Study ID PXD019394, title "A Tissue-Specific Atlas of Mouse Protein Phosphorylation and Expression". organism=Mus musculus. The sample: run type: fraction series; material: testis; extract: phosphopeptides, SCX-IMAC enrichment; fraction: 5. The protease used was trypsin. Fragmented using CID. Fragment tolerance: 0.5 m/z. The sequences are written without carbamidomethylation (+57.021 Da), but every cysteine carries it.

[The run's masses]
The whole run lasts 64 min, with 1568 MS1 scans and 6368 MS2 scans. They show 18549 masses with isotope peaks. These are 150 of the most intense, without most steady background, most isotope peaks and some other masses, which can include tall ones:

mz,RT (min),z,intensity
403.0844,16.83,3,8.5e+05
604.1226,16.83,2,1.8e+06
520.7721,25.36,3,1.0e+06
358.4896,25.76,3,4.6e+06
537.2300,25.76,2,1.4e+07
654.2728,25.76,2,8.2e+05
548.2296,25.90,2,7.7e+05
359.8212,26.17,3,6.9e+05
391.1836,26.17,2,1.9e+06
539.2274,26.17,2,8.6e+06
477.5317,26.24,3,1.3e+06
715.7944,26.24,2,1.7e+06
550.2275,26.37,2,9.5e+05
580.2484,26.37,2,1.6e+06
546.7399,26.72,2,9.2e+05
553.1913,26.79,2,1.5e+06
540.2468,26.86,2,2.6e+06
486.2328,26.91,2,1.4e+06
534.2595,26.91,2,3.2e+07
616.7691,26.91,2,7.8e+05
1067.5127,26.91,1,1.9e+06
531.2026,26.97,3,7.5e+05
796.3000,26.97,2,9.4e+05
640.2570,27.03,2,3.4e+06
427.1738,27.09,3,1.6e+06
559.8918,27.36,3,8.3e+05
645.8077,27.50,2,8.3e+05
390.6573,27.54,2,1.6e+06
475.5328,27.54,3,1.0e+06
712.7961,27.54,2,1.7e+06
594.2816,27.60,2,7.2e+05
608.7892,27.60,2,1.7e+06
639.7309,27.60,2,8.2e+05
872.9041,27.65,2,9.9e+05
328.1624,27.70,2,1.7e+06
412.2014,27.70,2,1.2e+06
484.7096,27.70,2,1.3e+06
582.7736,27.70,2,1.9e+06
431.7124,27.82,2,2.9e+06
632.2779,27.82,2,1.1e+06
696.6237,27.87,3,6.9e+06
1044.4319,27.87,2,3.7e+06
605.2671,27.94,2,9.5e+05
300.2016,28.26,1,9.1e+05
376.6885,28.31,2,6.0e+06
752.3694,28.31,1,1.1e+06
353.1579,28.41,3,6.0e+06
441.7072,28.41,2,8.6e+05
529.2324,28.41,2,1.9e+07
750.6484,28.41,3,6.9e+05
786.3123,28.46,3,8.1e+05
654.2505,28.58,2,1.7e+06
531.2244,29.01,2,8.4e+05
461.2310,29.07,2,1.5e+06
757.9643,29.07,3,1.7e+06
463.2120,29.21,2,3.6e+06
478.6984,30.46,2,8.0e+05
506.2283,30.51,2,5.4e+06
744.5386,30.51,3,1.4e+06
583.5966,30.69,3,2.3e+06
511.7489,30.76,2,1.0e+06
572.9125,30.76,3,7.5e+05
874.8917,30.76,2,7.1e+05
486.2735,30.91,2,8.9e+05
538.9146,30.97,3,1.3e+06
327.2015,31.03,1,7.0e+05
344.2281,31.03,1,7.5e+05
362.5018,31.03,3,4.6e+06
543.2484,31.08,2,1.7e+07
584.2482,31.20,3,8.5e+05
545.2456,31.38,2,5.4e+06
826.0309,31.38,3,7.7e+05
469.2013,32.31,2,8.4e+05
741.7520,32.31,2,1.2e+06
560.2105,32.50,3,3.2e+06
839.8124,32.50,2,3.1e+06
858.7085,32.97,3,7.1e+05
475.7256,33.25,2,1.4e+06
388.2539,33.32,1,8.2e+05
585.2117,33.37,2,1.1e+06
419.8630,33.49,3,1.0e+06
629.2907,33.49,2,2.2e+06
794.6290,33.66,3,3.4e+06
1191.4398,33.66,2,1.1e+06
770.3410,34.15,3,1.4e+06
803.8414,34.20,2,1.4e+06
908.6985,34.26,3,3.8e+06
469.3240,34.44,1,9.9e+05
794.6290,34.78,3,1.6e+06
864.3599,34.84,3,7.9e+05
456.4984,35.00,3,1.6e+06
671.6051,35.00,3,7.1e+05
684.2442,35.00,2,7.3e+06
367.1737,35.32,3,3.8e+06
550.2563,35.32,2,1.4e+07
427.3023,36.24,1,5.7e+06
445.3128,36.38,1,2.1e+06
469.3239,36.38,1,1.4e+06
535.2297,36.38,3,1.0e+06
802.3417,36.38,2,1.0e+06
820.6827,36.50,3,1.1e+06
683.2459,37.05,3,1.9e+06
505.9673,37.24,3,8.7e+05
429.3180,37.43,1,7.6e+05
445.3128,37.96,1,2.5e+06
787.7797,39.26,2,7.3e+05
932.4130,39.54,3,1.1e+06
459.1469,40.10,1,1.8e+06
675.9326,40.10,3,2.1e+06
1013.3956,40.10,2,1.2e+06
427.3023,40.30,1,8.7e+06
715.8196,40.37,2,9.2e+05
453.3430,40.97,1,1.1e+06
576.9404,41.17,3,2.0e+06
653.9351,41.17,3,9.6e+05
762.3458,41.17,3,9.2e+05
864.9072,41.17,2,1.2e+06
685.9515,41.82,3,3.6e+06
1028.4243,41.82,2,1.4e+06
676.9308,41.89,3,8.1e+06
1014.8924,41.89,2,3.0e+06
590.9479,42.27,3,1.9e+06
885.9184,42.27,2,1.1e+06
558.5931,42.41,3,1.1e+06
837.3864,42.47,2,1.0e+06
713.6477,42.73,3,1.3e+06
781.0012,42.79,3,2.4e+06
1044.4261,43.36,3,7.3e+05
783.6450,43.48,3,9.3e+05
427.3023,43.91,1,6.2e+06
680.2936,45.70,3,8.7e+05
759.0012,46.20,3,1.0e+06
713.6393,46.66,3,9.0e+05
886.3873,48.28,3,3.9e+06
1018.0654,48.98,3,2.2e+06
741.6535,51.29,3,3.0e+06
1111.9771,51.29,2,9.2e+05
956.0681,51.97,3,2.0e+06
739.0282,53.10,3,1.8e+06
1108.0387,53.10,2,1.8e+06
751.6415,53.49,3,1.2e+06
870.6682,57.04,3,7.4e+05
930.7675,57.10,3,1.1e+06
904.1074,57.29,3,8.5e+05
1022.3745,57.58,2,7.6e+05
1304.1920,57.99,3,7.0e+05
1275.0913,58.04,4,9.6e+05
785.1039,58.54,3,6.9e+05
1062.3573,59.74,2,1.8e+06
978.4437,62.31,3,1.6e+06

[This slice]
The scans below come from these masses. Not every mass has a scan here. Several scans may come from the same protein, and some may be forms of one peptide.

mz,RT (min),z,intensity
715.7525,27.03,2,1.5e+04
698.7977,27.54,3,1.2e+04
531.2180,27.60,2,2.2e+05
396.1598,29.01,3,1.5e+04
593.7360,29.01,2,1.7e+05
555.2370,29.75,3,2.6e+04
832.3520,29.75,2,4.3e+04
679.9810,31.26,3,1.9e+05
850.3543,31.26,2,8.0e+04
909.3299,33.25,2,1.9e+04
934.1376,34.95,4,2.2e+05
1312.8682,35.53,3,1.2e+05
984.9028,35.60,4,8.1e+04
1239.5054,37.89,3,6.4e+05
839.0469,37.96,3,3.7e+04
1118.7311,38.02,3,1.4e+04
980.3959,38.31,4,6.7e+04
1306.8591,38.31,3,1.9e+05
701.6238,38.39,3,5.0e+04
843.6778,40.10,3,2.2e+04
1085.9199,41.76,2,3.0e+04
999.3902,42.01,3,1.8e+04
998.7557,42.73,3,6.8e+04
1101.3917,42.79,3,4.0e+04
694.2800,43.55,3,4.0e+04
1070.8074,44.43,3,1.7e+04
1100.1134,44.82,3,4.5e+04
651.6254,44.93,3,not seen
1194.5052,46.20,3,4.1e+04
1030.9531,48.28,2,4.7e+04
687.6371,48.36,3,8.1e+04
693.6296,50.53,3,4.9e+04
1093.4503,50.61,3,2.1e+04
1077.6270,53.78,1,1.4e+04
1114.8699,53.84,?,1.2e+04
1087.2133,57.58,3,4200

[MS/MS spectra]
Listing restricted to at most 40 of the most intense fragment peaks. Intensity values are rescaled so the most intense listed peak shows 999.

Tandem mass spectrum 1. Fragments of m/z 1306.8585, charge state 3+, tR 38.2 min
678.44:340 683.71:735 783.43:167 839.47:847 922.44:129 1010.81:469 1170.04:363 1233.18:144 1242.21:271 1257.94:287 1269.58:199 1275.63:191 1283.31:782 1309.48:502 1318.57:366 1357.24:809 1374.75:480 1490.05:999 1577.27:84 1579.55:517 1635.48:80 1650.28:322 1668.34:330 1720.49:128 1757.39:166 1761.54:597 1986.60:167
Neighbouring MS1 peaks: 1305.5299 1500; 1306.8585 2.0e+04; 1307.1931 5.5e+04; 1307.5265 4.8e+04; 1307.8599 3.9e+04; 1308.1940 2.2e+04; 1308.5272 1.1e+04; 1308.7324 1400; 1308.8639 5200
Peptide matches:
- (pyro)-QADVADQQTTELPAENGETENQS(ph)PASEEEKEAKS(ph)D (doubtful)
- (pyro)-QADVADQQTTELPAENGETENQS(ph)PAS(ph)EEEKEAKSD (doubtful)
- (pyro)-QADVADQQTTELPAENGET(ph)ENQS(ph)PASEEEKEAKSD (doubtful)
Source protein: Non-histone chromosomal protein HMG-14 (Hmgn1, P18608), if the peptide is right
Fragment ions under the best match: {"y(26)++": 1490.05, "b(12)": 1283.31, "y(31)++": 1761.54, "b(24)++ or y(23)-H2O++": 1309.48, "y(24)++": 1374.75, "y(17)-H2O++": 1010.81, "y(23)++": 1318.57, "y(20)++": 1170.04, "y(29)++": 1668.34, "y(23)-H3PO4++ or y(22)++": 1269.58, "y(13)++": 783.43}

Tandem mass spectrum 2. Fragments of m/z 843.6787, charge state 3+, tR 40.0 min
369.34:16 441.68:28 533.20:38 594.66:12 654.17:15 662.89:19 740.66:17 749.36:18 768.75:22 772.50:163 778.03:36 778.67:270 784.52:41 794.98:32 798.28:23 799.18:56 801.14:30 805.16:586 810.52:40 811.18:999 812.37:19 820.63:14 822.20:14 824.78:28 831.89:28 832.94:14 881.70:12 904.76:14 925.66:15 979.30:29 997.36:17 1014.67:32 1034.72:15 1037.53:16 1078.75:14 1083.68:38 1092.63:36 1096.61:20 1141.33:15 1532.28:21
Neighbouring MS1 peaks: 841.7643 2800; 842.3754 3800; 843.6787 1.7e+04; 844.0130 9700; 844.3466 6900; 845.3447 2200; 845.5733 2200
Peptide matches:
- (pyro)-QTRSS(ph)GSET(ph)EQVVDFSDRETK (tentative)
- (pyro)-QTRS(ph)SGSET(ph)EQVVDFSDRETK (doubtful)
- (pyro)-QTRSSGS(ph)ET(ph)EQVVDFSDRETK (doubtful)
- (pyro)-QTRSS(ph)GSETEQVVDFS(ph)DRETK (doubtful)
Source protein: Histone acetyltransferase KAT7 (Kat7, Q5SVQ0), if the peptide is right
Fragment ions under the best match: {"p-H3PO4+++": 811.18, "y(4)": 533.20, "b(19)-H3PO4++": 1092.63, "b(20)+++": 794.98, "y(7)++": 441.68, "b(14)++": 824.78, "b(8)-H3PO4": 798.28, "y(13)-H3PO4++": 768.75, "b(13)": 1532.28}

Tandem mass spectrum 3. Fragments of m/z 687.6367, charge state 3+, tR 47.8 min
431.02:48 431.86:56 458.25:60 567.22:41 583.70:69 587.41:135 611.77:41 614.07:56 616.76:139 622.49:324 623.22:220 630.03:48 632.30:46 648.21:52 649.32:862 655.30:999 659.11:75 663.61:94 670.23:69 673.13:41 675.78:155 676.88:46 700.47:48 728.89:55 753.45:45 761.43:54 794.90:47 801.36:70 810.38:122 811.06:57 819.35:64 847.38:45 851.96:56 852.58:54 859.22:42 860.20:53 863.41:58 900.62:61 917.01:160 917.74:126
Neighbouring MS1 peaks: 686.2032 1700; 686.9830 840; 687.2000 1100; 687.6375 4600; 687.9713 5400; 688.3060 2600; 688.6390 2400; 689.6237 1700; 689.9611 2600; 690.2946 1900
Peptide matches:
- LDNVSHT(ph)PSS(ph)YIETLPK (doubtful)
- LDNVSHT(ph)PS(ph)SYIETLPK (doubtful)
- LDNVS(ph)HTPSS(ph)YIETLPK (doubtful)
- LDNVS(ph)HTPS(ph)SYIETLPK (doubtful)
Source protein: Nucleosome assembly protein 1-like 4 (Nap1l4, Q78ZA7)
Fragment ions under the best match: {"p-H3PO4+++": 655.30, "y(11)-H3PO4++ or b(6)-NH3": 649.32, "y(15)++": 917.01, "y(5)": 587.41, "y(13)++": 810.38, "y(4)": 458.25, "y(7)": 863.41, "y(13)-H3PO4++": 761.43, "y(6)": 700.47, "b(11)-H3PO4++": 632.30, "b(7)": 847.38, "b(13)-H3PO4++": 753.45}

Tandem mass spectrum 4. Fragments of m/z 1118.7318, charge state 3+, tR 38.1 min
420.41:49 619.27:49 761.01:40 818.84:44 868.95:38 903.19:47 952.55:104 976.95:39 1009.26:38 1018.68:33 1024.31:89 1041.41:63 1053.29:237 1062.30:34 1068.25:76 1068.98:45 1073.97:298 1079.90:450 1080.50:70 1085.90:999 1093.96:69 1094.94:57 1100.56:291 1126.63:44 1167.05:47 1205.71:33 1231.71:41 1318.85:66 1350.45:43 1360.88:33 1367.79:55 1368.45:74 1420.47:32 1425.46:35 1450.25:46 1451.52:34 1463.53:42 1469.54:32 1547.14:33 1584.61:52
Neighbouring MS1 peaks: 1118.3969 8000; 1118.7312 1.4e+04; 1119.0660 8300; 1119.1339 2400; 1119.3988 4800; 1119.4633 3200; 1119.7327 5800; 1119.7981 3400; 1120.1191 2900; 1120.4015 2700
Peptide matches:
- NAGSSSDGTEDS(ph)DFS(ph)TDLEHTDSSESDGTSR picked at isotope +1 (doubtful)
- NAGSSSDGT(ph)EDSDFS(ph)TDLEHTDSSESDGTSR picked at isotope +1 (doubtful)
- NAGSSSDGTEDS(ph)DFSTDLEHTDSSES(ph)DGTSR picked at isotope +1 (doubtful)
- NAGSSSDGTEDS(ph)DFSTDLEHTDSS(ph)ESDGTSR picked at isotope +1 (doubtful)
Source protein: Histone acetyltransferase KAT7 (Kat7, Q5SVQ0), if the peptide is right
Fragment ions under the best match: {"p-H3PO4+++": 1085.90, "y(17)++": 952.55, "y(29)-H3PO4+++": 1024.31, "y(29)++": 1584.61, "b(7)": 619.27, "y(20)++": 1167.05, "y(27)-H3PO4++": 1463.53, "y(18)-H3PO4++": 976.95, "y(25)++": 1425.46, "b(26)-H3PO4++": 1360.88}

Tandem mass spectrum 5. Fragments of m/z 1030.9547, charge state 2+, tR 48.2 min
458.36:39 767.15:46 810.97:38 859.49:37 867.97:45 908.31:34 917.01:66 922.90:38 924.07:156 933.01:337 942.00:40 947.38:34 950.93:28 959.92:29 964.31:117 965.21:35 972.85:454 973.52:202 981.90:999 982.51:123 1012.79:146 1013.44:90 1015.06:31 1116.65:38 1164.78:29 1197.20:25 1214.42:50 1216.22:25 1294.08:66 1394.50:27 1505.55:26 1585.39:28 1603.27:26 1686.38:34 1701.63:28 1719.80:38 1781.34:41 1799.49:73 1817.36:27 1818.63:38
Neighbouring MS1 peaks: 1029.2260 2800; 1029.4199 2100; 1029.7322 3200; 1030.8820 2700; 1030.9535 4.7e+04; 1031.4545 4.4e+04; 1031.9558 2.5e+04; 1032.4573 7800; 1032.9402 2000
Peptide matches:
- LDNVSHT(ph)PS(ph)SYIETLPK (tentative)
- LDNVSHT(ph)PSS(ph)YIETLPK (doubtful)
- LDNVS(ph)HTPS(ph)SYIETLPK (doubtful)
Source protein: Nucleosome assembly protein 1-like 4 (Nap1l4, Q78ZA7), if the peptide is right
Fragment ions under the best match: {"p-H3PO4++": 981.90, "b(9)-H3PO4": 1013.44, "y(15)++": 917.01, "y(10)": 1214.42, "y(12)++": 767.15, "y(15)-H3PO4++": 867.97, "y(4)": 458.36, "b(15)-H3PO4": 1719.80, "y(10)-H3PO4": 1116.65, "y(14)-NH3": 1701.63, "b(13)-H3PO4": 1505.55}

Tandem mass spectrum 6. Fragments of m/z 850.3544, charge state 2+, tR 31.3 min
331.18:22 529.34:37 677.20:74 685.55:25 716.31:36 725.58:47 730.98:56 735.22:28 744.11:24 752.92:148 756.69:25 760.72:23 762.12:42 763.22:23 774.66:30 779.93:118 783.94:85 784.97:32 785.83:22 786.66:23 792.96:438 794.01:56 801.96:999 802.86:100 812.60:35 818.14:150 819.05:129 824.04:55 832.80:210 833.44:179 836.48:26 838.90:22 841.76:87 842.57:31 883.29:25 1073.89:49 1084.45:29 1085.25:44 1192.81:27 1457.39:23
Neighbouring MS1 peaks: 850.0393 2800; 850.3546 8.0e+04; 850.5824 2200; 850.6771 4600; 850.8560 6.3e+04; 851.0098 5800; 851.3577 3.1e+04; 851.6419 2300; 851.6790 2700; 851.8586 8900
Peptide matches:
- YSPTS(ph)PKYS(ph)PTSPK (tentative)
- YS(ph)PTSPKYS(ph)PTSPK (doubtful)
- YSPT(ph)SPKYS(ph)PTSPK (doubtful)
Source protein: DNA-directed RNA polymerase II subunit RPB1 (Polr2a, P08775), if the peptide is right
Fragment ions under the best match: {"y(12)++": 725.58, "y(5)": 529.34, "y(12)-H2O++": 716.31, "y(9)": 1084.45, "y(3)": 331.18}

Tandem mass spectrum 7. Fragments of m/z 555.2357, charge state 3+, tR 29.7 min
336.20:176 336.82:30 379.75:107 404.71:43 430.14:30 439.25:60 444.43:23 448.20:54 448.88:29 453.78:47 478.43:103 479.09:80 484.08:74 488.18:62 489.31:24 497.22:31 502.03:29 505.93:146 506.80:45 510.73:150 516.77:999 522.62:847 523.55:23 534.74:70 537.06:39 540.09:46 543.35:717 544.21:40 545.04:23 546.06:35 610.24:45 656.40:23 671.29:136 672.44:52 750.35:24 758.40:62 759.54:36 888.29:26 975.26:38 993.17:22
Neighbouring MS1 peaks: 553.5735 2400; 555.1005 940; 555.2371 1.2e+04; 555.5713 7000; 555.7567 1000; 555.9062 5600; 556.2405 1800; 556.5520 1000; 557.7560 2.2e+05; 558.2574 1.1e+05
Peptide matches:
- KS(ph)STGS(ph)PTSPINAEK (tentative)
- KSS(ph)TGS(ph)PTSPINAEK (doubtful)
- KSST(ph)GS(ph)PTSPINAEK (doubtful)
- KS(ph)S(ph)TGSPTSPINAEK (doubtful)
Source protein: Myosin light chain kinase, smooth muscle (Mylk, Q6PDN3)
Fragment ions under the best match: {"p-H3PO4+++": 522.62, "y(6)++": 336.20, "y(6)": 671.29, "y(7)++": 379.75, "y(9)++": 478.43, "b(4)": 484.08, "y(7)": 758.40, "b(9)-H3PO4++": 448.20, "y(6) 13C": 672.44, "b(8)++": 453.78, "b(8)-H3PO4++": 404.71, "b(9)-H2O": 975.26, "y(7) 13C": 759.54, "y(8)++": 430.14, "b(9)": 993.17}

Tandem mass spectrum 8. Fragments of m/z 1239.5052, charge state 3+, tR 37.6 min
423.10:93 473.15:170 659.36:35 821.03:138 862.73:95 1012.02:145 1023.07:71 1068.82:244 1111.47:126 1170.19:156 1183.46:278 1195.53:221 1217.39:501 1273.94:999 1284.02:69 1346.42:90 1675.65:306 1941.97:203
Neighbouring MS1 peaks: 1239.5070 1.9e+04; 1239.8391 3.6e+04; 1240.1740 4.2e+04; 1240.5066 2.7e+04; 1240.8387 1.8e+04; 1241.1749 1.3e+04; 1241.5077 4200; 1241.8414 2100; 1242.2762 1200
Peptide matches:
- (pyro)-QADVADQQTTELPAENGETENQS(ph)PAS(ph)EEEKEAK (tentative)
- (pyro)-QADVADQQTTELPAENGET(ph)ENQS(ph)PASEEEKEAK (doubtful)
Source protein: Non-histone chromosomal protein HMG-14 (Hmgn1, P18608), if the peptide is right
Fragment ions under the best match: {"y(22)++": 1273.94, "y(21)++": 1217.39, "y(18)++": 1068.82, "y(32)-H3PO4+++": 1170.19, "y(17)++": 1012.02, "y(7)": 862.73, "b(12)": 1284.02}

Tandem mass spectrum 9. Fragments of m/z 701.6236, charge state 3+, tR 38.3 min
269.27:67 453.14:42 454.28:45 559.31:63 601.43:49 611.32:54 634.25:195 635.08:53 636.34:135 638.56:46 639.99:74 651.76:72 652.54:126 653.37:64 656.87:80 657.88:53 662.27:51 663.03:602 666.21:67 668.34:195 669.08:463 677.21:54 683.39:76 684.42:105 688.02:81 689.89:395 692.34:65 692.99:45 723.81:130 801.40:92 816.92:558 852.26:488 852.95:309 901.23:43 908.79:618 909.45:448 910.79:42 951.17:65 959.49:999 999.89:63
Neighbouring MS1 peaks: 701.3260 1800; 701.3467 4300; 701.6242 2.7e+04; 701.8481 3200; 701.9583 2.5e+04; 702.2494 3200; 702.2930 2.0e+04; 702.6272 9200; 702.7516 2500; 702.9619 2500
Peptide matches:
- NATLAWDS(ph)SHSSIQNS(ph)PK (doubtful)
- NATLAWDSS(ph)HSSIQNS(ph)PK (doubtful)
- NATLAWDSSHS(ph)SIQNS(ph)PK (doubtful)
- NATLAWDSSHSS(ph)IQNS(ph)PK (doubtful)
Source protein: ATP-binding cassette sub-family C member 5 (Abcc5, Q9R1X5)
Fragment ions under the best match: {"y(16)++": 959.49, "y(15)++": 908.79, "y(13)++": 816.92, "y(14)++": 852.26, "p-H3PO4+++": 669.08, "y(6)-H3PO4": 668.34, "y(5)-NH3": 636.34, "y(12)++": 723.81, "y(11)++": 666.21, "b(13)-H3PO4++": 677.21, "b(5)-NH3": 454.28}

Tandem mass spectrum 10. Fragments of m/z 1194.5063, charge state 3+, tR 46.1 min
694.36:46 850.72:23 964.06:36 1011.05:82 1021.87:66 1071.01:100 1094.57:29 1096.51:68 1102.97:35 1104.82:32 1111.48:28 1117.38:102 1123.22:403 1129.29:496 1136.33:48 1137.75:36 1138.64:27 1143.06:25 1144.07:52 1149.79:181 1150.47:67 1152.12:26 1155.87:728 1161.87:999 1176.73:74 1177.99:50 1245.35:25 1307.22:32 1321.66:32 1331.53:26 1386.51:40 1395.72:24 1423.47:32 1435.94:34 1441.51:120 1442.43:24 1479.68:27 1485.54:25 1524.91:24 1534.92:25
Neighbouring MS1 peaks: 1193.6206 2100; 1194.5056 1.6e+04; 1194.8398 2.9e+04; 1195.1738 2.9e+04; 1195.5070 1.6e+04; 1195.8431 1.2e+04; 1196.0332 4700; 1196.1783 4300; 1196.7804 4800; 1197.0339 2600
Peptide matches:
- S(ph)SARLSQSSQDS(ph)S(ph)PVRNLPSFGTEEPAYSTR (doubtful)
- SS(ph)ARLSQSSQDS(ph)S(ph)PVRNLPSFGTEEPAYSTR (doubtful)
- SSARLS(ph)QSSQDS(ph)S(ph)PVRNLPSFGTEEPAYSTR (doubtful)
- SSARLSQS(ph)SQDS(ph)S(ph)PVRNLPSFGTEEPAYSTR (doubtful)
Source protein: Histone acetyltransferase KAT7 (Kat7, Q5SVQ0), if the peptide is right
Fragment ions under the best match: {"p-H3PO4+++": 1161.87, "y(20)-H3PO4++": 1129.29, "y(13) or y(25)-H2O++": 1441.51, "b(18)++": 1071.01, "y(18)++": 1011.05, "b(18)-H3PO4++": 1021.87, "y(20)++": 1177.99, "y(6)": 694.36, "y(24)++": 1386.51, "b(27)-H3PO4++": 1479.68, "b(25)-H3PO4++": 1395.72}

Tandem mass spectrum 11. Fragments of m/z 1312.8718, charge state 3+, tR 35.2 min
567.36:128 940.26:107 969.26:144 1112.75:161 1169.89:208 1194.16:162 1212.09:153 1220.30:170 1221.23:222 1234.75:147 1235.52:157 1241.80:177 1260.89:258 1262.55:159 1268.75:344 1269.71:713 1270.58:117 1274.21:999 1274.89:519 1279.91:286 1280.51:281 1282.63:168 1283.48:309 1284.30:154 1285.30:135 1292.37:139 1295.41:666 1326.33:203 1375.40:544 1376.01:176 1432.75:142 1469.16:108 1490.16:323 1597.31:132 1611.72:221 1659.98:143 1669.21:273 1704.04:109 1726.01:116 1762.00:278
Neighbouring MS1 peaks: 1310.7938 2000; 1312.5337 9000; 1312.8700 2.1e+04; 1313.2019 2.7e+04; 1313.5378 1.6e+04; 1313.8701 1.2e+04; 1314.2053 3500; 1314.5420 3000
Peptide matches:
- QADVADQQTTELPAENGETENQS(ph)PASEEEKEAKS(ph)D picked at isotope +1 (doubtful)
- QADVADQQTTELPAENGETENQS(ph)PAS(ph)EEEKEAKSD picked at isotope +1 (doubtful)
- QADVADQQTTELPAEN(deam)GETENQS(ph)PASEEEKEAKS(ph)D (doubtful)
- QADVADQQTTELPAENGET(ph)ENQS(ph)PASEEEKEAKSD picked at isotope +1 (doubtful)
Source protein: Non-histone chromosomal protein HMG-14 (Hmgn1, P18608), if the peptide is right
Fragment ions under the best match: {"y(24)++": 1375.40, "b(24)-H3PO4++ or b(23)++": 1268.75, "y(26)++": 1490.16, "b(12)-NH3": 1283.48, "p-H3PO4+++": 1279.91, "y(31)++": 1762.00, "y(22)-H3PO4++": 1221.23, "y(20)++": 1169.89, "y(24)-H3PO4++": 1326.33, "b(23)-H3PO4++": 1220.30, "b(12)-H2O": 1282.63, "b(12)-NH3 13C": 1284.30, "y(21)++": 1234.75, "y(16)++": 969.26, "y(10)-H3PO4++": 567.36, "y(30)++": 1726.01, "b(9)-NH3 or b(18)-H2O++": 940.26}

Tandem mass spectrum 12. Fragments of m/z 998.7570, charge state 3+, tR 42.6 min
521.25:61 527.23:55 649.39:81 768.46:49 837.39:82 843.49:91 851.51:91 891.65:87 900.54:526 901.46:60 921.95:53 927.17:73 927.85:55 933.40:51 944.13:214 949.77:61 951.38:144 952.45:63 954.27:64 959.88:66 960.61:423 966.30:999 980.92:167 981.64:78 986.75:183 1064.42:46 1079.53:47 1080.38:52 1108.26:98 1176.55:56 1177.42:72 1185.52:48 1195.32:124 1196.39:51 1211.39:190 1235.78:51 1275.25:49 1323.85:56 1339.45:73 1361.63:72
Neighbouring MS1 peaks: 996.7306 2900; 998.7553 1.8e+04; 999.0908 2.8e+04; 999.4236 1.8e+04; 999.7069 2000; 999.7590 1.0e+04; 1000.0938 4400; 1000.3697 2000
Peptide matches:
- TNGKGS(ph)PEEQSPS(ph)PVQFINSTGAGDSSR (leaning)
- T(ph)NGKGSPEEQSPS(ph)PVQFINSTGAGDSSR (doubtful)
- TNGKGS(ph)PEEQS(ph)PSPVQFINSTGAGDSSR (doubtful)
Source protein: Centrosomal protein of 41 kDa (Cep41, Q99NF3)
Fragment ions under the best match: {"p-H3PO4+++": 966.30, "y(17)++": 900.54, "y(18)++": 944.13, "y(12)": 1211.39, "y(10)": 951.38, "b(11)": 1195.32, "b(10)": 1108.26, "y(17)-H3PO4++ or b(8)": 851.51, "b(16)-H3PO4++ or y(16)-NH3++": 843.49, "y(9)": 837.39, "y(7)": 649.39, "y(26)+++": 927.17, "y(13)": 1339.45, "b(11)-H2O": 1177.42, "y(10) 13C": 952.45, "y(5)": 521.25, "b(25)++": 1323.85, "y(22)-H2O++": 1176.55, "b(6)-H3PO4": 527.23, "a(10)": 1080.38, "y(10)-H2O": 933.40, "b(11) 13C": 1196.39, "y(15)++": 768.46, "y(22)++": 1185.52, "b(19)++": 1079.53, "y(11)": 1064.42}

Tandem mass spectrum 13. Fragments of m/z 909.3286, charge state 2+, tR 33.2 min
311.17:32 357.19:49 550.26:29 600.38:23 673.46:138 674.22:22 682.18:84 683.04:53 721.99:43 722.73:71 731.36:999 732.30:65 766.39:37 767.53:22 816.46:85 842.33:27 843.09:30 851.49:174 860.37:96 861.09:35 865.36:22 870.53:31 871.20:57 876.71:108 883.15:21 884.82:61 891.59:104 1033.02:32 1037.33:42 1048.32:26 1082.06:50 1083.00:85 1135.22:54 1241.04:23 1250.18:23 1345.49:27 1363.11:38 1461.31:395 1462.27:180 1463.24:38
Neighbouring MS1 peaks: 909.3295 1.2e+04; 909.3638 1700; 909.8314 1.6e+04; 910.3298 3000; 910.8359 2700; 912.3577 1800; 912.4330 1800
Peptide matches:
- ADGIPNDSS(ph)DSEMEDR (leaning)
- ADGIPNDSSDS(ph)EMEDR (doubtful)
- ADGIPNDS(ph)SDSEMEDR (doubtful)
Source protein: 3'-5' RNA helicase YTHDC2 (Ythdc2, B2RR83)
Fragment ions under the best match: {"y(12)++": 731.36, "y(12)": 1461.31, "y(12) 13C": 1462.27, "y(11)-H2O++": 673.46, "p-H3PO4++": 860.37, "y(14)++": 816.46, "y(12)-H3PO4++": 682.18, "y(9)": 1135.22, "b(4)": 357.19, "y(9)-H3PO4": 1037.33, "y(6)": 766.39, "y(8)": 1048.32, "y(6) 13C": 767.53}

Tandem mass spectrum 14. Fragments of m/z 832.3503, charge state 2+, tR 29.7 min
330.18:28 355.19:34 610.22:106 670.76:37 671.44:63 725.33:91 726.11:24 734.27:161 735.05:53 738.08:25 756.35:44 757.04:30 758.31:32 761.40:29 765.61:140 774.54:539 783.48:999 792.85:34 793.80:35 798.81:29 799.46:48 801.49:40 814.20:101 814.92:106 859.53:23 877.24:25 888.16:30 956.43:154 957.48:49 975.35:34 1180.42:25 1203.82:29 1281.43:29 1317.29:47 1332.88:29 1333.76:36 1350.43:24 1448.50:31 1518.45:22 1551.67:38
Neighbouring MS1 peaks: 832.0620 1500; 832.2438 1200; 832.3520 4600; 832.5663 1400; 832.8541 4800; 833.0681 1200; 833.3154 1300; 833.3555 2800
Peptide matches:
- KSS(ph)TGS(ph)PTSPINAEK (leaning)
- KS(ph)STGS(ph)PTSPINAEK (doubtful)
- KSST(ph)GS(ph)PTSPINAEK (doubtful)
Source protein: Myosin light chain kinase, smooth muscle (Mylk, Q6PDN3)
Fragment ions under the best match: {"p-H3PO4++": 783.48, "y(9)": 956.43, "b(6)-H3PO4 or b(12)-H3PO4++": 610.22, "y(6)": 671.44, "y(9) 13C": 957.48, "b(9)-H2O": 975.35, "a(3)": 355.19, "y(7)": 758.31, "y(13)": 1448.50, "b(8)-H2O": 888.16, "y(12)": 1281.43, "y(3)-NH3": 330.18, "y(11)": 1180.42, "y(13)-H3PO4": 1350.43, "y(8)": 859.53, "y(14)-NH3": 1518.45}

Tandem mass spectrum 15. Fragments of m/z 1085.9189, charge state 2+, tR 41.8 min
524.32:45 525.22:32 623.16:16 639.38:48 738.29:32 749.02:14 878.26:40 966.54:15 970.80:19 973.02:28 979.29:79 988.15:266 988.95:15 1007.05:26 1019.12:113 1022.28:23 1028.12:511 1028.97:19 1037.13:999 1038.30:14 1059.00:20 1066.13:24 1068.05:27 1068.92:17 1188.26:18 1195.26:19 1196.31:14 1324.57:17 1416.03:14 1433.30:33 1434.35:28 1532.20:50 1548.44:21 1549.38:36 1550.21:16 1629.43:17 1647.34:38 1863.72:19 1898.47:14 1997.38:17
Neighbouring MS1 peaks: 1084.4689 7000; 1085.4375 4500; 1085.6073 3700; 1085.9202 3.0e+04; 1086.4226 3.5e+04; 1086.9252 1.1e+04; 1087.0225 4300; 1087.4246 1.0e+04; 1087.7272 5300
Peptide matches:
- (pyro)-QTRSS(ph)GS(ph)ETEQVVDFSDR (doubtful)
- (pyro)-QTRS(ph)SGS(ph)ETEQVVDFSDR (doubtful)
- (pyro)-QT(ph)RSSGS(ph)ETEQVVDFSDR (doubtful)
Source protein: Histone acetyltransferase KAT7 (Kat7, Q5SVQ0)
Fragment ions under the best match: {"p-H3PO4++": 1037.13, "b(9)-H3PO4": 979.29, "b(13)": 1532.20, "y(5)": 639.38, "y(4)": 524.32, "b(8)-H3PO4": 878.26, "b(14)": 1647.34, "b(14)-H3PO4": 1549.38, "b(12)": 1433.30, "y(6)": 738.29, "y(13)": 1548.44, "b(14)-H2O": 1629.43, "b(14)-H3PO4 13C": 1550.21, "b(7)-H3PO4": 749.02, "b(17)-H3PO4": 1898.47}

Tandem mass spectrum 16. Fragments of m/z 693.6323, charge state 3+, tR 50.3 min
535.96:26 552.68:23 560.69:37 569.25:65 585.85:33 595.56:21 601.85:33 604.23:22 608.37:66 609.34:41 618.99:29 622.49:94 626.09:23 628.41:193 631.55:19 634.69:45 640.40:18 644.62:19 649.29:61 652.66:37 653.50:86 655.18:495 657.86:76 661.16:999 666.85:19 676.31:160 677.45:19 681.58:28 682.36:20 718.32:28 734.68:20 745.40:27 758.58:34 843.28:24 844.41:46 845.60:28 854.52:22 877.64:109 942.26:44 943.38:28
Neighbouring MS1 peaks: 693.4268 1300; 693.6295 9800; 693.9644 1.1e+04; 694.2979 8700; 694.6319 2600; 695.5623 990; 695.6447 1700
Peptide matches:
- AS(ph)SGKSS(ph)PFKVS(ph)PLSFGR (doubtful)
- ASS(ph)GKSS(ph)PFKVS(ph)PLSFGR (doubtful)
- AS(ph)S(ph)GKSSPFKVS(ph)PLSFGR (doubtful)
- AS(ph)SGKS(ph)SPFKVS(ph)PLSFGR (doubtful)
Source protein: Caveolae-associated protein 2 (Cavin2, Q63918), if the peptide is right
Fragment ions under the best match: {"p-H3PO4+++": 661.16, "y(6)": 676.31, "y(15)++": 877.64, "b(12)-H3PO4++": 653.50, "y(11)++": 657.86, "b(14)-H3PO4++": 758.58, "y(7)-H3PO4": 745.40, "y(9)++": 535.96, "y(7)": 843.28, "y(6) 13C": 677.45}

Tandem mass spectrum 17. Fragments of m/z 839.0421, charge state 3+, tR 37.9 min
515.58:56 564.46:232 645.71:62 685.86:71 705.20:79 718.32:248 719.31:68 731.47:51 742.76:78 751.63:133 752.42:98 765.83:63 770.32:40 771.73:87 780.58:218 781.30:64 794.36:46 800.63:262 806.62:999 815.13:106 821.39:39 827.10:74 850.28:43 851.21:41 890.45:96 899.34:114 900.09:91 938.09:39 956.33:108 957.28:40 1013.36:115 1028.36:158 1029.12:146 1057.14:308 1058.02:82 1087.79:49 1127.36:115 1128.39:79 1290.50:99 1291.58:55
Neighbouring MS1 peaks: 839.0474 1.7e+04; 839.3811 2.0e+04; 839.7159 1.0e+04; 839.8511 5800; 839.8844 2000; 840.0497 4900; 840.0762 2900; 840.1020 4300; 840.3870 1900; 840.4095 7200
Peptide matches:
- DSSLGPGRGEGPPT(ph)PPSQPPLS(ph)PK (fairly confident)
Source protein: Phosphatidylinositol 3,4,5-trisphosphate 5-phosphatase 1 (Inpp5d, Q9ES52)
Fragment ions: {"p-H3PO4+++": 806.62, "y(20)++": 1057.14, "y(23)+++": 800.63, "y(6)": 718.32, "y(10)++": 564.46, "y(14)++": 780.58, "y(19)++": 1028.36, "y(13)++": 751.63, "b(11)": 1013.36, "y(10) or b(22)-H2O++": 1127.36, "b(18)++ or b(19)-H3PO4++": 899.34, "b(10)": 956.33, "y(11)-H2O or b(14)-H3PO4": 1290.50, "b(18)-H2O++": 890.45, "y(6) 13C": 719.31, "b(14)-H3PO4++": 645.71, "y(14)-H3PO4++": 731.47, "b(22)-H3PO4++": 1087.79, "b(18)-H3PO4++": 850.28, "b(8)": 770.32, "b(10) 13C": 957.28}

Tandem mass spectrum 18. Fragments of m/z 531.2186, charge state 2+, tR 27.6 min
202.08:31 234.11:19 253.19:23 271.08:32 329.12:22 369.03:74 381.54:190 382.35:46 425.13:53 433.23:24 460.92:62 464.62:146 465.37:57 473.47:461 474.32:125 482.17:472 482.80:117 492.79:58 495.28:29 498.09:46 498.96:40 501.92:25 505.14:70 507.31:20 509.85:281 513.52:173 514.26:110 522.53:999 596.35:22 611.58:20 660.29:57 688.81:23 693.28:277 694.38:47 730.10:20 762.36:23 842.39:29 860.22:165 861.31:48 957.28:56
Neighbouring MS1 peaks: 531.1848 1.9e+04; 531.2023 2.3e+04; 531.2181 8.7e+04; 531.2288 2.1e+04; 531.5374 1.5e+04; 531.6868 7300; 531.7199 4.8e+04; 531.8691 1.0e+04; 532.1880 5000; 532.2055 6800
Peptide matches:
- NSS(ph)PTNFSK (confident)
Source protein: Uncharacterized protein C7orf57 homolog (Gm11992, Q5SS90)
Fragment ions: {"p-H2O++": 522.53, "p-H3PO4++": 482.17, "y(6)": 693.28, "y(7)-H3PO4++ or y(3)": 381.54, "y(7)": 860.22, "b(3)": 369.03, "y(8)-H3PO4++": 425.13, "y(7) 13C": 861.31, "y(6) 13C": 694.38, "b(3)-H3PO4": 271.08, "b(2)": 202.08, "y(7)-H2O": 842.39, "y(4)": 495.28, "y(7)-H3PO4": 762.36, "y(5)": 596.35, "b(7)-H3PO4": 730.10, "y(2)": 234.11}

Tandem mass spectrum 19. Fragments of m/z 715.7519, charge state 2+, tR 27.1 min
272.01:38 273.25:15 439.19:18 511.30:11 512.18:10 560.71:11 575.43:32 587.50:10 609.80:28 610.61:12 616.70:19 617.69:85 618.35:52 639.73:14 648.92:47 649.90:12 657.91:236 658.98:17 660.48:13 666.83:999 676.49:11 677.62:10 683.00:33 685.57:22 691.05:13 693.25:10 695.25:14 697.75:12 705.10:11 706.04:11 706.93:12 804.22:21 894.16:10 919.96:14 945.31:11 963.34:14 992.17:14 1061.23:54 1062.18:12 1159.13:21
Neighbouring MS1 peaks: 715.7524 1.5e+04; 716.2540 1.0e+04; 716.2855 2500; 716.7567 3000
Peptide matches:
- GGS(ph)SEELHDS(ph)PR (leaning)
- GGSS(ph)EELHDS(ph)PR (doubtful)
Source protein: Hepatoma-derived growth factor-related protein 2 (Hdgfl2, Q3UMU9)
Fragment ions under the best match: {"p-H3PO4++": 666.83, "b(10)-H3PO4": 1061.23, "y(2)": 272.01, "y(9)++": 575.43, "y(10)-H3PO4++": 609.80, "b(10)": 1159.13, "y(6)": 804.22, "b(10)-H3PO4 13C": 1062.18, "b(9)-H3PO4": 894.16}

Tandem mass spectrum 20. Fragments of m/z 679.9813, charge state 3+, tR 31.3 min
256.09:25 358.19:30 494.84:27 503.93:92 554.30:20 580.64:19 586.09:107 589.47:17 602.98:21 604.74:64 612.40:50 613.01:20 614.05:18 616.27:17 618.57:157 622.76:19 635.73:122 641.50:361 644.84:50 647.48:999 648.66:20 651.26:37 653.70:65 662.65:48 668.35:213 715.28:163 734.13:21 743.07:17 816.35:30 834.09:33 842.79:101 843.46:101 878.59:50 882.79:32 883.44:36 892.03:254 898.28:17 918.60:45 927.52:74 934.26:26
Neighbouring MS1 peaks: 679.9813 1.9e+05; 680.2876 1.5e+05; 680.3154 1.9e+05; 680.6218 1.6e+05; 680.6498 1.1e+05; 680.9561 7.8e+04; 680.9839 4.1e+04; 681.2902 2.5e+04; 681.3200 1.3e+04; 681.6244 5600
Peptide matches:
- SPAPSNPTLS(ph)PS(ph)TPAKTPK (doubtful)
- SPAPSNPTLS(ph)PST(ph)PAKTPK (doubtful)
- SPAPSNPTLS(ph)PSTPAKT(ph)PK (doubtful)
- SPAPSNPT(ph)LS(ph)PSTPAKTPK (doubtful)
Source protein: Myb-binding protein 1A (Mybbp1a, Q7TPV4), if the peptide is right
Fragment ions under the best match: {"p-H3PO4+++": 647.48, "y(6)": 641.50, "y(16)++": 892.03, "y(18)-H3PO4+++ or y(17)+++": 618.57, "y(17)-H3PO4+++": 586.09, "y(15)++": 843.46, "y(9)++": 503.93, "y(17)-H3PO4++": 878.59, "y(17)-H2O++": 918.60, "b(7)": 651.26, "y(9)-H2O++": 494.84, "b(3)": 256.09, "b(6)": 554.30}

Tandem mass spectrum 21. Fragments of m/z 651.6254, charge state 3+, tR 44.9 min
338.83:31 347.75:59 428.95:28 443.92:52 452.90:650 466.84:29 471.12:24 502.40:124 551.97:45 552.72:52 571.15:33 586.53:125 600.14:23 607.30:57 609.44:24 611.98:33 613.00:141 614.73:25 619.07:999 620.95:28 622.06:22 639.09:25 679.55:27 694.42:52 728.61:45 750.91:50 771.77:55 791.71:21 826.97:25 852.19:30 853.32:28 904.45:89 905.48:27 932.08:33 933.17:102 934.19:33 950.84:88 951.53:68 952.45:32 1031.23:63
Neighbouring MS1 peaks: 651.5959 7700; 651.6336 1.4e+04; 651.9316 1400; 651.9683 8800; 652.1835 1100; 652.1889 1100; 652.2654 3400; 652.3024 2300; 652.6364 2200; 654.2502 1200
Peptide matches: no confident match

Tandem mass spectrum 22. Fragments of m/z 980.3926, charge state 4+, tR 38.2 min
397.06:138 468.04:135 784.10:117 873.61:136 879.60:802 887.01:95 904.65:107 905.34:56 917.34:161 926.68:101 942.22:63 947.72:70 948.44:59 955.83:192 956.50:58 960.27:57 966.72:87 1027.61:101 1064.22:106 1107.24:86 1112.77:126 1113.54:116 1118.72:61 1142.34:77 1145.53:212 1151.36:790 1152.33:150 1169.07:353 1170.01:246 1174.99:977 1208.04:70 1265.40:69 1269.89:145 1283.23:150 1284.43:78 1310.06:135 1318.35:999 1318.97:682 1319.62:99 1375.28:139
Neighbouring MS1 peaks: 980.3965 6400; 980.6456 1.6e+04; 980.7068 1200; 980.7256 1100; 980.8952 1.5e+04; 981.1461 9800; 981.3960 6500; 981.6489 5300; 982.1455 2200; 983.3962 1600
Peptide matches:
- (pyro)-QADVADQQTTELPAENGETENQS(ph)PAS(ph)EEEKEAKSD (doubtful)
- (pyro)-QADVADQQTTELPAENGETENQS(ph)PASEEEKEAKS(ph)D (doubtful)
- (pyro)-QADVADQQTTELPAENGET(ph)ENQS(ph)PASEEEKEAKSD (doubtful)
Source protein: Non-histone chromosomal protein HMG-14 (Hmgn1, P18608), if the peptide is right
Fragment ions under the best match: {"y(23)++": 1318.35, "y(31)+++": 1174.99, "y(23)+++": 879.60, "y(30)+++": 1151.36, "p-H3PO4++++": 955.83, "y(8)-H2O or y(24)+++": 917.34, "b(12)": 1283.23, "y(22)++ or y(34)+++": 1269.89, "y(24)++": 1375.28, "b(4)": 397.06, "b(5)": 468.04, "y(15)++": 904.65, "y(9)": 1064.22, "y(27)+++": 1027.61, "b(12)-H2O": 1265.40}

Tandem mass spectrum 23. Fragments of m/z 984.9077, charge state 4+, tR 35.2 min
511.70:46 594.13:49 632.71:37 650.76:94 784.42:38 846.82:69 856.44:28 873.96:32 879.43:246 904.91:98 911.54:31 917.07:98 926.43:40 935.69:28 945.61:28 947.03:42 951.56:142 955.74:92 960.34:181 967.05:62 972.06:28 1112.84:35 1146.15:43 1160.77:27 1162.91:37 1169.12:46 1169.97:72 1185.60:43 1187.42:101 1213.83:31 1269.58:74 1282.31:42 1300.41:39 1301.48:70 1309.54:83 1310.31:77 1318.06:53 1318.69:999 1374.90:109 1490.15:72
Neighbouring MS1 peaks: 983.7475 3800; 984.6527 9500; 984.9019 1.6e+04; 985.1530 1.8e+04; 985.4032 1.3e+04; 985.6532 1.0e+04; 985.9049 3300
Peptide matches:
- QADVADQQTTELPAENGETENQS(ph)PAS(ph)EEEKEAKSD picked at isotope +1 (tentative)
- QADVADQQTTELPAENGETENQS(ph)PASEEEKEAKS(ph)D picked at isotope +1 (doubtful)
- QADVADQQTTELPAENGETENQSPAS(ph)EEEKEAKS(ph)D picked at isotope +1 (doubtful)
Source protein: Non-histone chromosomal protein HMG-14 (Hmgn1, P18608), if the peptide is right
Fragment ions under the best match: {"y(23)++": 1318.69, "y(23)+++": 879.43, "y(24)++": 1374.90, "b(11)": 1187.42, "y(24)+++": 917.07, "y(15)++": 904.91, "b(12)++": 650.76, "y(23)-H2O++": 1309.54, "y(20)++": 1169.97, "y(26)++": 1490.15, "y(12)-H3PO4": 1301.48, "b(12)": 1300.41, "b(8)": 856.44}

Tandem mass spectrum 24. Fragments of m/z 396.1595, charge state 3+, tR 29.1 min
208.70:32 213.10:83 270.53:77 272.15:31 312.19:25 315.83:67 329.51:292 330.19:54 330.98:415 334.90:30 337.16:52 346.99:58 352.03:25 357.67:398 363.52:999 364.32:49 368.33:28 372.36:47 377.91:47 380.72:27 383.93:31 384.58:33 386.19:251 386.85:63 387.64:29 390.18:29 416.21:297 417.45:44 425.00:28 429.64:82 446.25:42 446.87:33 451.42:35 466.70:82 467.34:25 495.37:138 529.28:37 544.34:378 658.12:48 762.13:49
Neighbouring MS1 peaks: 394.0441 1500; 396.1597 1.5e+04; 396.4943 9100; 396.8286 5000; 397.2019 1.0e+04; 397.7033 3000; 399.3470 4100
Peptide matches:
- VGGS(ph)S(ph)VDLHR (confident)
Source protein: Catenin delta-1 (Ctnnd1, P30999)
Fragment ions: {"p-H3PO4+++": 363.52, "y(9)++": 544.34, "y(9)-H3PO4++": 495.37, "y(3)++": 213.10, "y(8)-H3PO4++": 466.70, "b(8)-H2O++ or b(8)-NH3++": 429.64, "b(7)": 762.13, "y(2)": 312.19}

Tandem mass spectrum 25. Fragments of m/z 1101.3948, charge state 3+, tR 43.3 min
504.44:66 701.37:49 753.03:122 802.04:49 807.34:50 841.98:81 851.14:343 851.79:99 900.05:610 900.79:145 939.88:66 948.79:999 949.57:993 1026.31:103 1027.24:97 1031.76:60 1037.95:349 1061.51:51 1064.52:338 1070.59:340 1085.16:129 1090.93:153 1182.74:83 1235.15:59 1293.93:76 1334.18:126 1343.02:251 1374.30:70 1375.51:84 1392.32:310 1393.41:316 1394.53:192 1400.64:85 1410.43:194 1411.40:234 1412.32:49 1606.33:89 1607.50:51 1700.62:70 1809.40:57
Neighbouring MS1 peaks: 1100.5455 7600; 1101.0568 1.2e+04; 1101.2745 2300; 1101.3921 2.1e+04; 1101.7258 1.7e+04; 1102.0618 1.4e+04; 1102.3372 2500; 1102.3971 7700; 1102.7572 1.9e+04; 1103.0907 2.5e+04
Peptide matches: no peptide assigned

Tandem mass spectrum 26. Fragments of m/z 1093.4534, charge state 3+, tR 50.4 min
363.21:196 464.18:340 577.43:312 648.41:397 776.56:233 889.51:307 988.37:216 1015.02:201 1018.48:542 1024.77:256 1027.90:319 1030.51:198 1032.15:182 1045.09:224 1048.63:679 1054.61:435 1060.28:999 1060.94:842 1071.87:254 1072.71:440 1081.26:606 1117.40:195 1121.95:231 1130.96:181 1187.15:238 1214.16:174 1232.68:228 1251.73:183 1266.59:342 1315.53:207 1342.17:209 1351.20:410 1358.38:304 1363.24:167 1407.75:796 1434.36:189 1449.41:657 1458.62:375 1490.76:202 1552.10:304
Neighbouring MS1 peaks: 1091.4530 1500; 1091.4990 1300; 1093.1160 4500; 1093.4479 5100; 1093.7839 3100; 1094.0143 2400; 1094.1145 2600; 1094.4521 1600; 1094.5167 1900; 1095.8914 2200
Peptide matches:
- ADSDKTQASESFS(ph)S(ph)DEEADVELQAITTSR picked at isotope +1 (doubtful)
- ADSDKTQASES(ph)FSS(ph)DEEADVELQAITTSR picked at isotope +1 (doubtful)
- ADS(ph)DKTQASES(ph)FSSDEEADVELQAITTSR picked at isotope +1 (doubtful)
- ADS(ph)DKTQASESFSS(ph)DEEADVELQAITTSR picked at isotope +1 (doubtful)
Source protein: Protein DOP1B (Dop1b, Q3UHQ6), if the peptide is right
Fragment ions under the best match: {"p-H3PO4+++": 1060.28, "b(25)++": 1407.75, "b(19)++ or b(20)-H3PO4++": 1081.26, "y(9)": 1018.48, "b(24)++": 1351.20, "y(6)": 648.41, "y(22)++ or b(23)-H3PO4++": 1266.59, "y(4)": 464.18, "y(5)": 577.43, "y(8)": 889.51, "b(28)++": 1552.10, "b(19)-H2O++": 1071.87, "y(7)": 776.56, "y(11)": 1232.68, "b(24)-H2O++": 1342.17, "b(23)++": 1315.53, "y(18)-H3PO4++": 1030.51, "y(3)": 363.21, "y(10)": 1117.40, "b(13)": 1434.36, "b(22)++": 1251.73, "b(19)-H3PO4++": 1032.15}

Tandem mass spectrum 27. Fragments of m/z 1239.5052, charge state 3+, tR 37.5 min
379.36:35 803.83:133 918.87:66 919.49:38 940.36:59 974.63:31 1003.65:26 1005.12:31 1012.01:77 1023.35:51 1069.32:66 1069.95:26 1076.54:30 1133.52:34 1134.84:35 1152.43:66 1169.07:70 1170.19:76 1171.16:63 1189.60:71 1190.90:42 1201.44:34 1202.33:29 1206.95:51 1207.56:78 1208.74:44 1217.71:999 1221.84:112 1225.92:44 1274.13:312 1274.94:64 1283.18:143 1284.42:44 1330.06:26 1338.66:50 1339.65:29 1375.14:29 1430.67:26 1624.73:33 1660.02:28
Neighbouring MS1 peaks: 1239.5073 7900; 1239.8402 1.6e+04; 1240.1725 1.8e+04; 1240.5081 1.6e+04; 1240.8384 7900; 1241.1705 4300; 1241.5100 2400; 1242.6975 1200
Peptide matches:
- (pyro)-QADVADQQTTELPAENGETENQS(ph)PAS(ph)EEEKEAK (leaning)
- (pyro)-QADVADQQTTELPAENGET(ph)ENQS(ph)PASEEEKEAK (doubtful)
- (pyro)-QADVADQQTTELPAENGET(ph)ENQSPAS(ph)EEEKEAK (doubtful)
Source protein: Non-histone chromosomal protein HMG-14 (Hmgn1, P18608)
Fragment ions under the best match: {"y(21)++": 1217.71, "y(22)++": 1274.13, "b(12)": 1283.18, "y(13)++": 803.83, "b(11)": 1170.19, "y(15)++": 918.87, "b(11) 13C": 1171.16, "b(9)": 940.36, "b(10)-H2O": 1023.35, "y(19)++": 1133.52}

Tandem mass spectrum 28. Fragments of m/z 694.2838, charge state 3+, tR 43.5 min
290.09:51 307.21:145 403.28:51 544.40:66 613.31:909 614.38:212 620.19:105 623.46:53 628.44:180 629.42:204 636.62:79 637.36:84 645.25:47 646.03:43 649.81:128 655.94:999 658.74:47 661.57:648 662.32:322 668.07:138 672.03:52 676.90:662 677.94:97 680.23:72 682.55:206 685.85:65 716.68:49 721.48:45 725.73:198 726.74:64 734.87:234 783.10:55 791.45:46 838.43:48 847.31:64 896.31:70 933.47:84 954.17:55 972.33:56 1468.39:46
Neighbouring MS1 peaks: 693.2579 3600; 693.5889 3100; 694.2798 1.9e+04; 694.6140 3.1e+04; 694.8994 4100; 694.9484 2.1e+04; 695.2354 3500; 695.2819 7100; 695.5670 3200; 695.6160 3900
Peptide matches:
- SQS(ph)SHSYDDS(ph)TLPLIDR (doubtful)
- SQSS(ph)HSYDDS(ph)TLPLIDR (doubtful)
- S(ph)QSSHSYDDS(ph)TLPLIDR (doubtful)
- SQSSHS(ph)YDDS(ph)TLPLIDR (doubtful)
Source protein: Catenin delta-1 (Ctnnd1, P30999), if the peptide is right
Fragment ions under the best match: {"y(5)": 613.31, "p-H3PO4+++": 661.57, "b(12)++": 734.87, "y(5) 13C": 614.38, "b(11)-H3PO4++": 629.42, "b(12)-H2O++": 725.73, "y(5)++": 307.21, "y(15)++": 933.47, "b(15)++": 896.31, "b(9)++": 544.40, "b(15)-H3PO4++": 847.31, "b(8)": 972.33, "y(2)": 290.09, "y(3)": 403.28, "y(11)-H3PO4++": 645.25, "b(12)": 1468.39}

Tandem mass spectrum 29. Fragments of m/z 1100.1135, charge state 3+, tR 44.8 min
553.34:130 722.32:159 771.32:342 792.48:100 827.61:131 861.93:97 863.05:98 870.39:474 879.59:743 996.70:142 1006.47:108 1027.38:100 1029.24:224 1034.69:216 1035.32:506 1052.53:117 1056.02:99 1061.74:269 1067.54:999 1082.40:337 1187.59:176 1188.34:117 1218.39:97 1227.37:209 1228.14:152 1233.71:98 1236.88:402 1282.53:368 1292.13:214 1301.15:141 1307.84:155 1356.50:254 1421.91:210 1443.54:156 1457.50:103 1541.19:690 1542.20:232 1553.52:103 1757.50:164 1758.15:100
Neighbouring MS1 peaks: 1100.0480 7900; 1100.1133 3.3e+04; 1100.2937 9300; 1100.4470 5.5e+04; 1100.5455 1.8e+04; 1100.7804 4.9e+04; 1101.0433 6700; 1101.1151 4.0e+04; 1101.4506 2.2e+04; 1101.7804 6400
Peptide matches:
- LASNALQEPSSFRADGIPNDS(ph)SDS(ph)EMEDR (doubtful)
- LASNALQEPSSFRADGIPNDS(ph)S(ph)DSEMEDR (doubtful)
- LASNALQEPSSFRADGIPNDSS(ph)DS(ph)EMEDR (doubtful)
Source protein: 3'-5' RNA helicase YTHDC2 (Ythdc2, B2RR83)
Fragment ions under the best match: {"p-H3PO4+++": 1067.54, "b(17)++": 879.59, "y(12)": 1541.19, "b(17)-H2O++": 870.39, "y(21)++": 1236.88, "y(12)++": 771.32, "y(12) 13C": 1542.20, "y(22)-H2O++": 1292.13, "y(24)++": 1421.91, "b(23)++ or y(21)-H2O++": 1227.37, "y(12)-H3PO4++": 722.32, "y(12)-H3PO4": 1443.54, "y(22)++": 1301.15, "b(8) or y(13)++": 827.61, "b(6)-NH3": 553.34, "b(28)-H2O++": 1553.52, "y(25)++": 1457.50, "y(20)+++": 792.48, "y(17)++": 1027.38}

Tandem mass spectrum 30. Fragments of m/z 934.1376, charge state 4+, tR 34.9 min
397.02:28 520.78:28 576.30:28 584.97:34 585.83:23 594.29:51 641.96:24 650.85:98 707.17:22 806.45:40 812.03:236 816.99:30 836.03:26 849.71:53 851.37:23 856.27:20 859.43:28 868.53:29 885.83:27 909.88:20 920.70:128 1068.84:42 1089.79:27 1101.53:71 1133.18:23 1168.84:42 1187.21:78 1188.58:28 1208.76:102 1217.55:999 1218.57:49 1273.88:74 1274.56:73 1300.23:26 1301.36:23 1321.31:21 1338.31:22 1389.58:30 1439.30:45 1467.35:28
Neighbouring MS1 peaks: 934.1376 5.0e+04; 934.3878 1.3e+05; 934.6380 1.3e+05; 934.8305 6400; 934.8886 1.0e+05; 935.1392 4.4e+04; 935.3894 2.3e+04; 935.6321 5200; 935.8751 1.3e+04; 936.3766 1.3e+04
Peptide matches:
- QADVADQQTTELPAENGETENQS(ph)PAS(ph)EEEKEAK (leaning)
- QADVADQQTTELPAENGET(ph)ENQS(ph)PASEEEKEAK (doubtful)
Source protein: Non-histone chromosomal protein HMG-14 (Hmgn1, P18608)
Fragment ions under the best match: {"y(21)++": 1217.55, "y(21)+++": 812.03, "y(24)-H2O+++ or y(24)-NH3+++": 920.70, "y(21)-H2O++": 1208.76, "b(12)++": 650.85, "y(18)++": 1068.84, "y(14)++": 868.53}

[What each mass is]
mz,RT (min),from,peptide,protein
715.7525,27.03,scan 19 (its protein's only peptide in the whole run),GGS(ph)SEELHDS(ph)PR (site uncertain),Hdgfl2 (rests on one peptide)
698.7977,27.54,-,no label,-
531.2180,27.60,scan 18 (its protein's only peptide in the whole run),NSS(ph)PTNFSK,Gm11992 (rests on one peptide)
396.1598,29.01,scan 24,VGGS(ph)S(ph)VDLHR,Ctnnd1
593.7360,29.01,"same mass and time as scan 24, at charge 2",VGGS(ph)S(ph)VDLHR,Ctnnd1
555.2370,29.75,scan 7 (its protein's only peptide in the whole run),KS(ph)STGS(ph)PTSPINAEK (site uncertain),Mylk (rests on one peptide)
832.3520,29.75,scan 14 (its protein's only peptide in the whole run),KSS(ph)TGS(ph)PTSPINAEK (site uncertain),Mylk (rests on one peptide)
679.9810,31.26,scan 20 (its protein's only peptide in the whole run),SPAPSNPTLS(ph)PS(ph)TPAKTPK (only a guess),"Mybbp1a, if the peptide is right (rests on one peptide)"
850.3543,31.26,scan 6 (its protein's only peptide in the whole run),YSPTS(ph)PKYS(ph)PTSPK (only a guess),"Polr2a, if the peptide is right (rests on one peptide)"
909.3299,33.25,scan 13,ADGIPNDSS(ph)DSEMEDR (site uncertain),Ythdc2
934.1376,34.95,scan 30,QADVADQQTTELPAENGETENQS(ph)PAS(ph)EEEKEAK (site uncertain),Hmgn1
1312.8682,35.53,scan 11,QADVADQQTTELPAENGETENQS(ph)PASEEEKEAKS(ph)D picked at isotope +1 (only a guess),"Hmgn1, if the peptide is right"
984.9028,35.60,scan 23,QADVADQQTTELPAENGETENQS(ph)PAS(ph)EEEKEAKSD picked at isotope +1 (only a guess),"Hmgn1, if the peptide is right"
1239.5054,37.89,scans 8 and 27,(pyro)-QADVADQQTTELPAENGETENQS(ph)PAS(ph)EEEKEAK (site uncertain),Hmgn1
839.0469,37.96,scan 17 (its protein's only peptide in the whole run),DSSLGPGRGEGPPT(ph)PPSQPPLS(ph)PK,Inpp5d (rests on one peptide)
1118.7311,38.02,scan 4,NAGSSSDGTEDS(ph)DFS(ph)TDLEHTDSSESDGTSR picked at isotope +1 (only a guess),"Kat7, if the peptide is right"
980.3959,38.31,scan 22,(pyro)-QADVADQQTTELPAENGETENQS(ph)PAS(ph)EEEKEAKSD (only a guess),"Hmgn1, if the peptide is right"
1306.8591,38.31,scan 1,(pyro)-QADVADQQTTELPAENGETENQS(ph)PASEEEKEAKS(ph)D (only a guess),"Hmgn1, if the peptide is right"
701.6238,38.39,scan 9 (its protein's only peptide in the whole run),NATLAWDS(ph)SHSSIQNS(ph)PK (site uncertain),Abcc5 (rests on one peptide)
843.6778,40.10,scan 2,(pyro)-QTRSS(ph)GSET(ph)EQVVDFSDRETK (only a guess),"Kat7, if the peptide is right"
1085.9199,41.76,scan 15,(pyro)-QTRSS(ph)GS(ph)ETEQVVDFSDR (site uncertain),Kat7
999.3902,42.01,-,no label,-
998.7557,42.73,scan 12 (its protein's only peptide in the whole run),TNGKGS(ph)PEEQSPS(ph)PVQFINSTGAGDSSR (site uncertain),Cep41 (rests on one peptide)
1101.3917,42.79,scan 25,no label,-
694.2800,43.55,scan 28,SQS(ph)SHSYDDS(ph)TLPLIDR (only a guess),"Ctnnd1, if the peptide is right"
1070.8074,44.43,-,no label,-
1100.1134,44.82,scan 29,LASNALQEPSSFRADGIPNDS(ph)SDS(ph)EMEDR (site uncertain),Ythdc2
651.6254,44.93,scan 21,no label,-
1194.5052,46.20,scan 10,S(ph)SARLSQSSQDS(ph)S(ph)PVRNLPSFGTEEPAYSTR (only a guess),"Kat7, if the peptide is right"
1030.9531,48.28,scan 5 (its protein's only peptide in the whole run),LDNVSHT(ph)PS(ph)SYIETLPK (uncertain),"Nap1l4, if the peptide is right (rests on one peptide)"
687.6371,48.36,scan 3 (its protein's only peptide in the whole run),LDNVSHT(ph)PSS(ph)YIETLPK (site uncertain),Nap1l4 (rests on one peptide)
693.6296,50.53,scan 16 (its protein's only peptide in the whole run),AS(ph)SGKSS(ph)PFKVS(ph)PLSFGR (only a guess),"Cavin2, if the peptide is right (rests on one peptide)"
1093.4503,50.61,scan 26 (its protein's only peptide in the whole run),ADSDKTQASESFS(ph)S(ph)DEEADVELQAITTSR picked at isotope +1 (only a guess),"Dop1b, if the peptide is right (rests on one peptide)"
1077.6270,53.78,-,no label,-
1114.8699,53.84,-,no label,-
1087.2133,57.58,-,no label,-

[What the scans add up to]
- Scans 13 and 29: 2 peptides of 3'-5' RNA helicase YTHDC2 (Ythdc2, B2RR83). These scans cover residues 1084-1112 of its 1445 residues.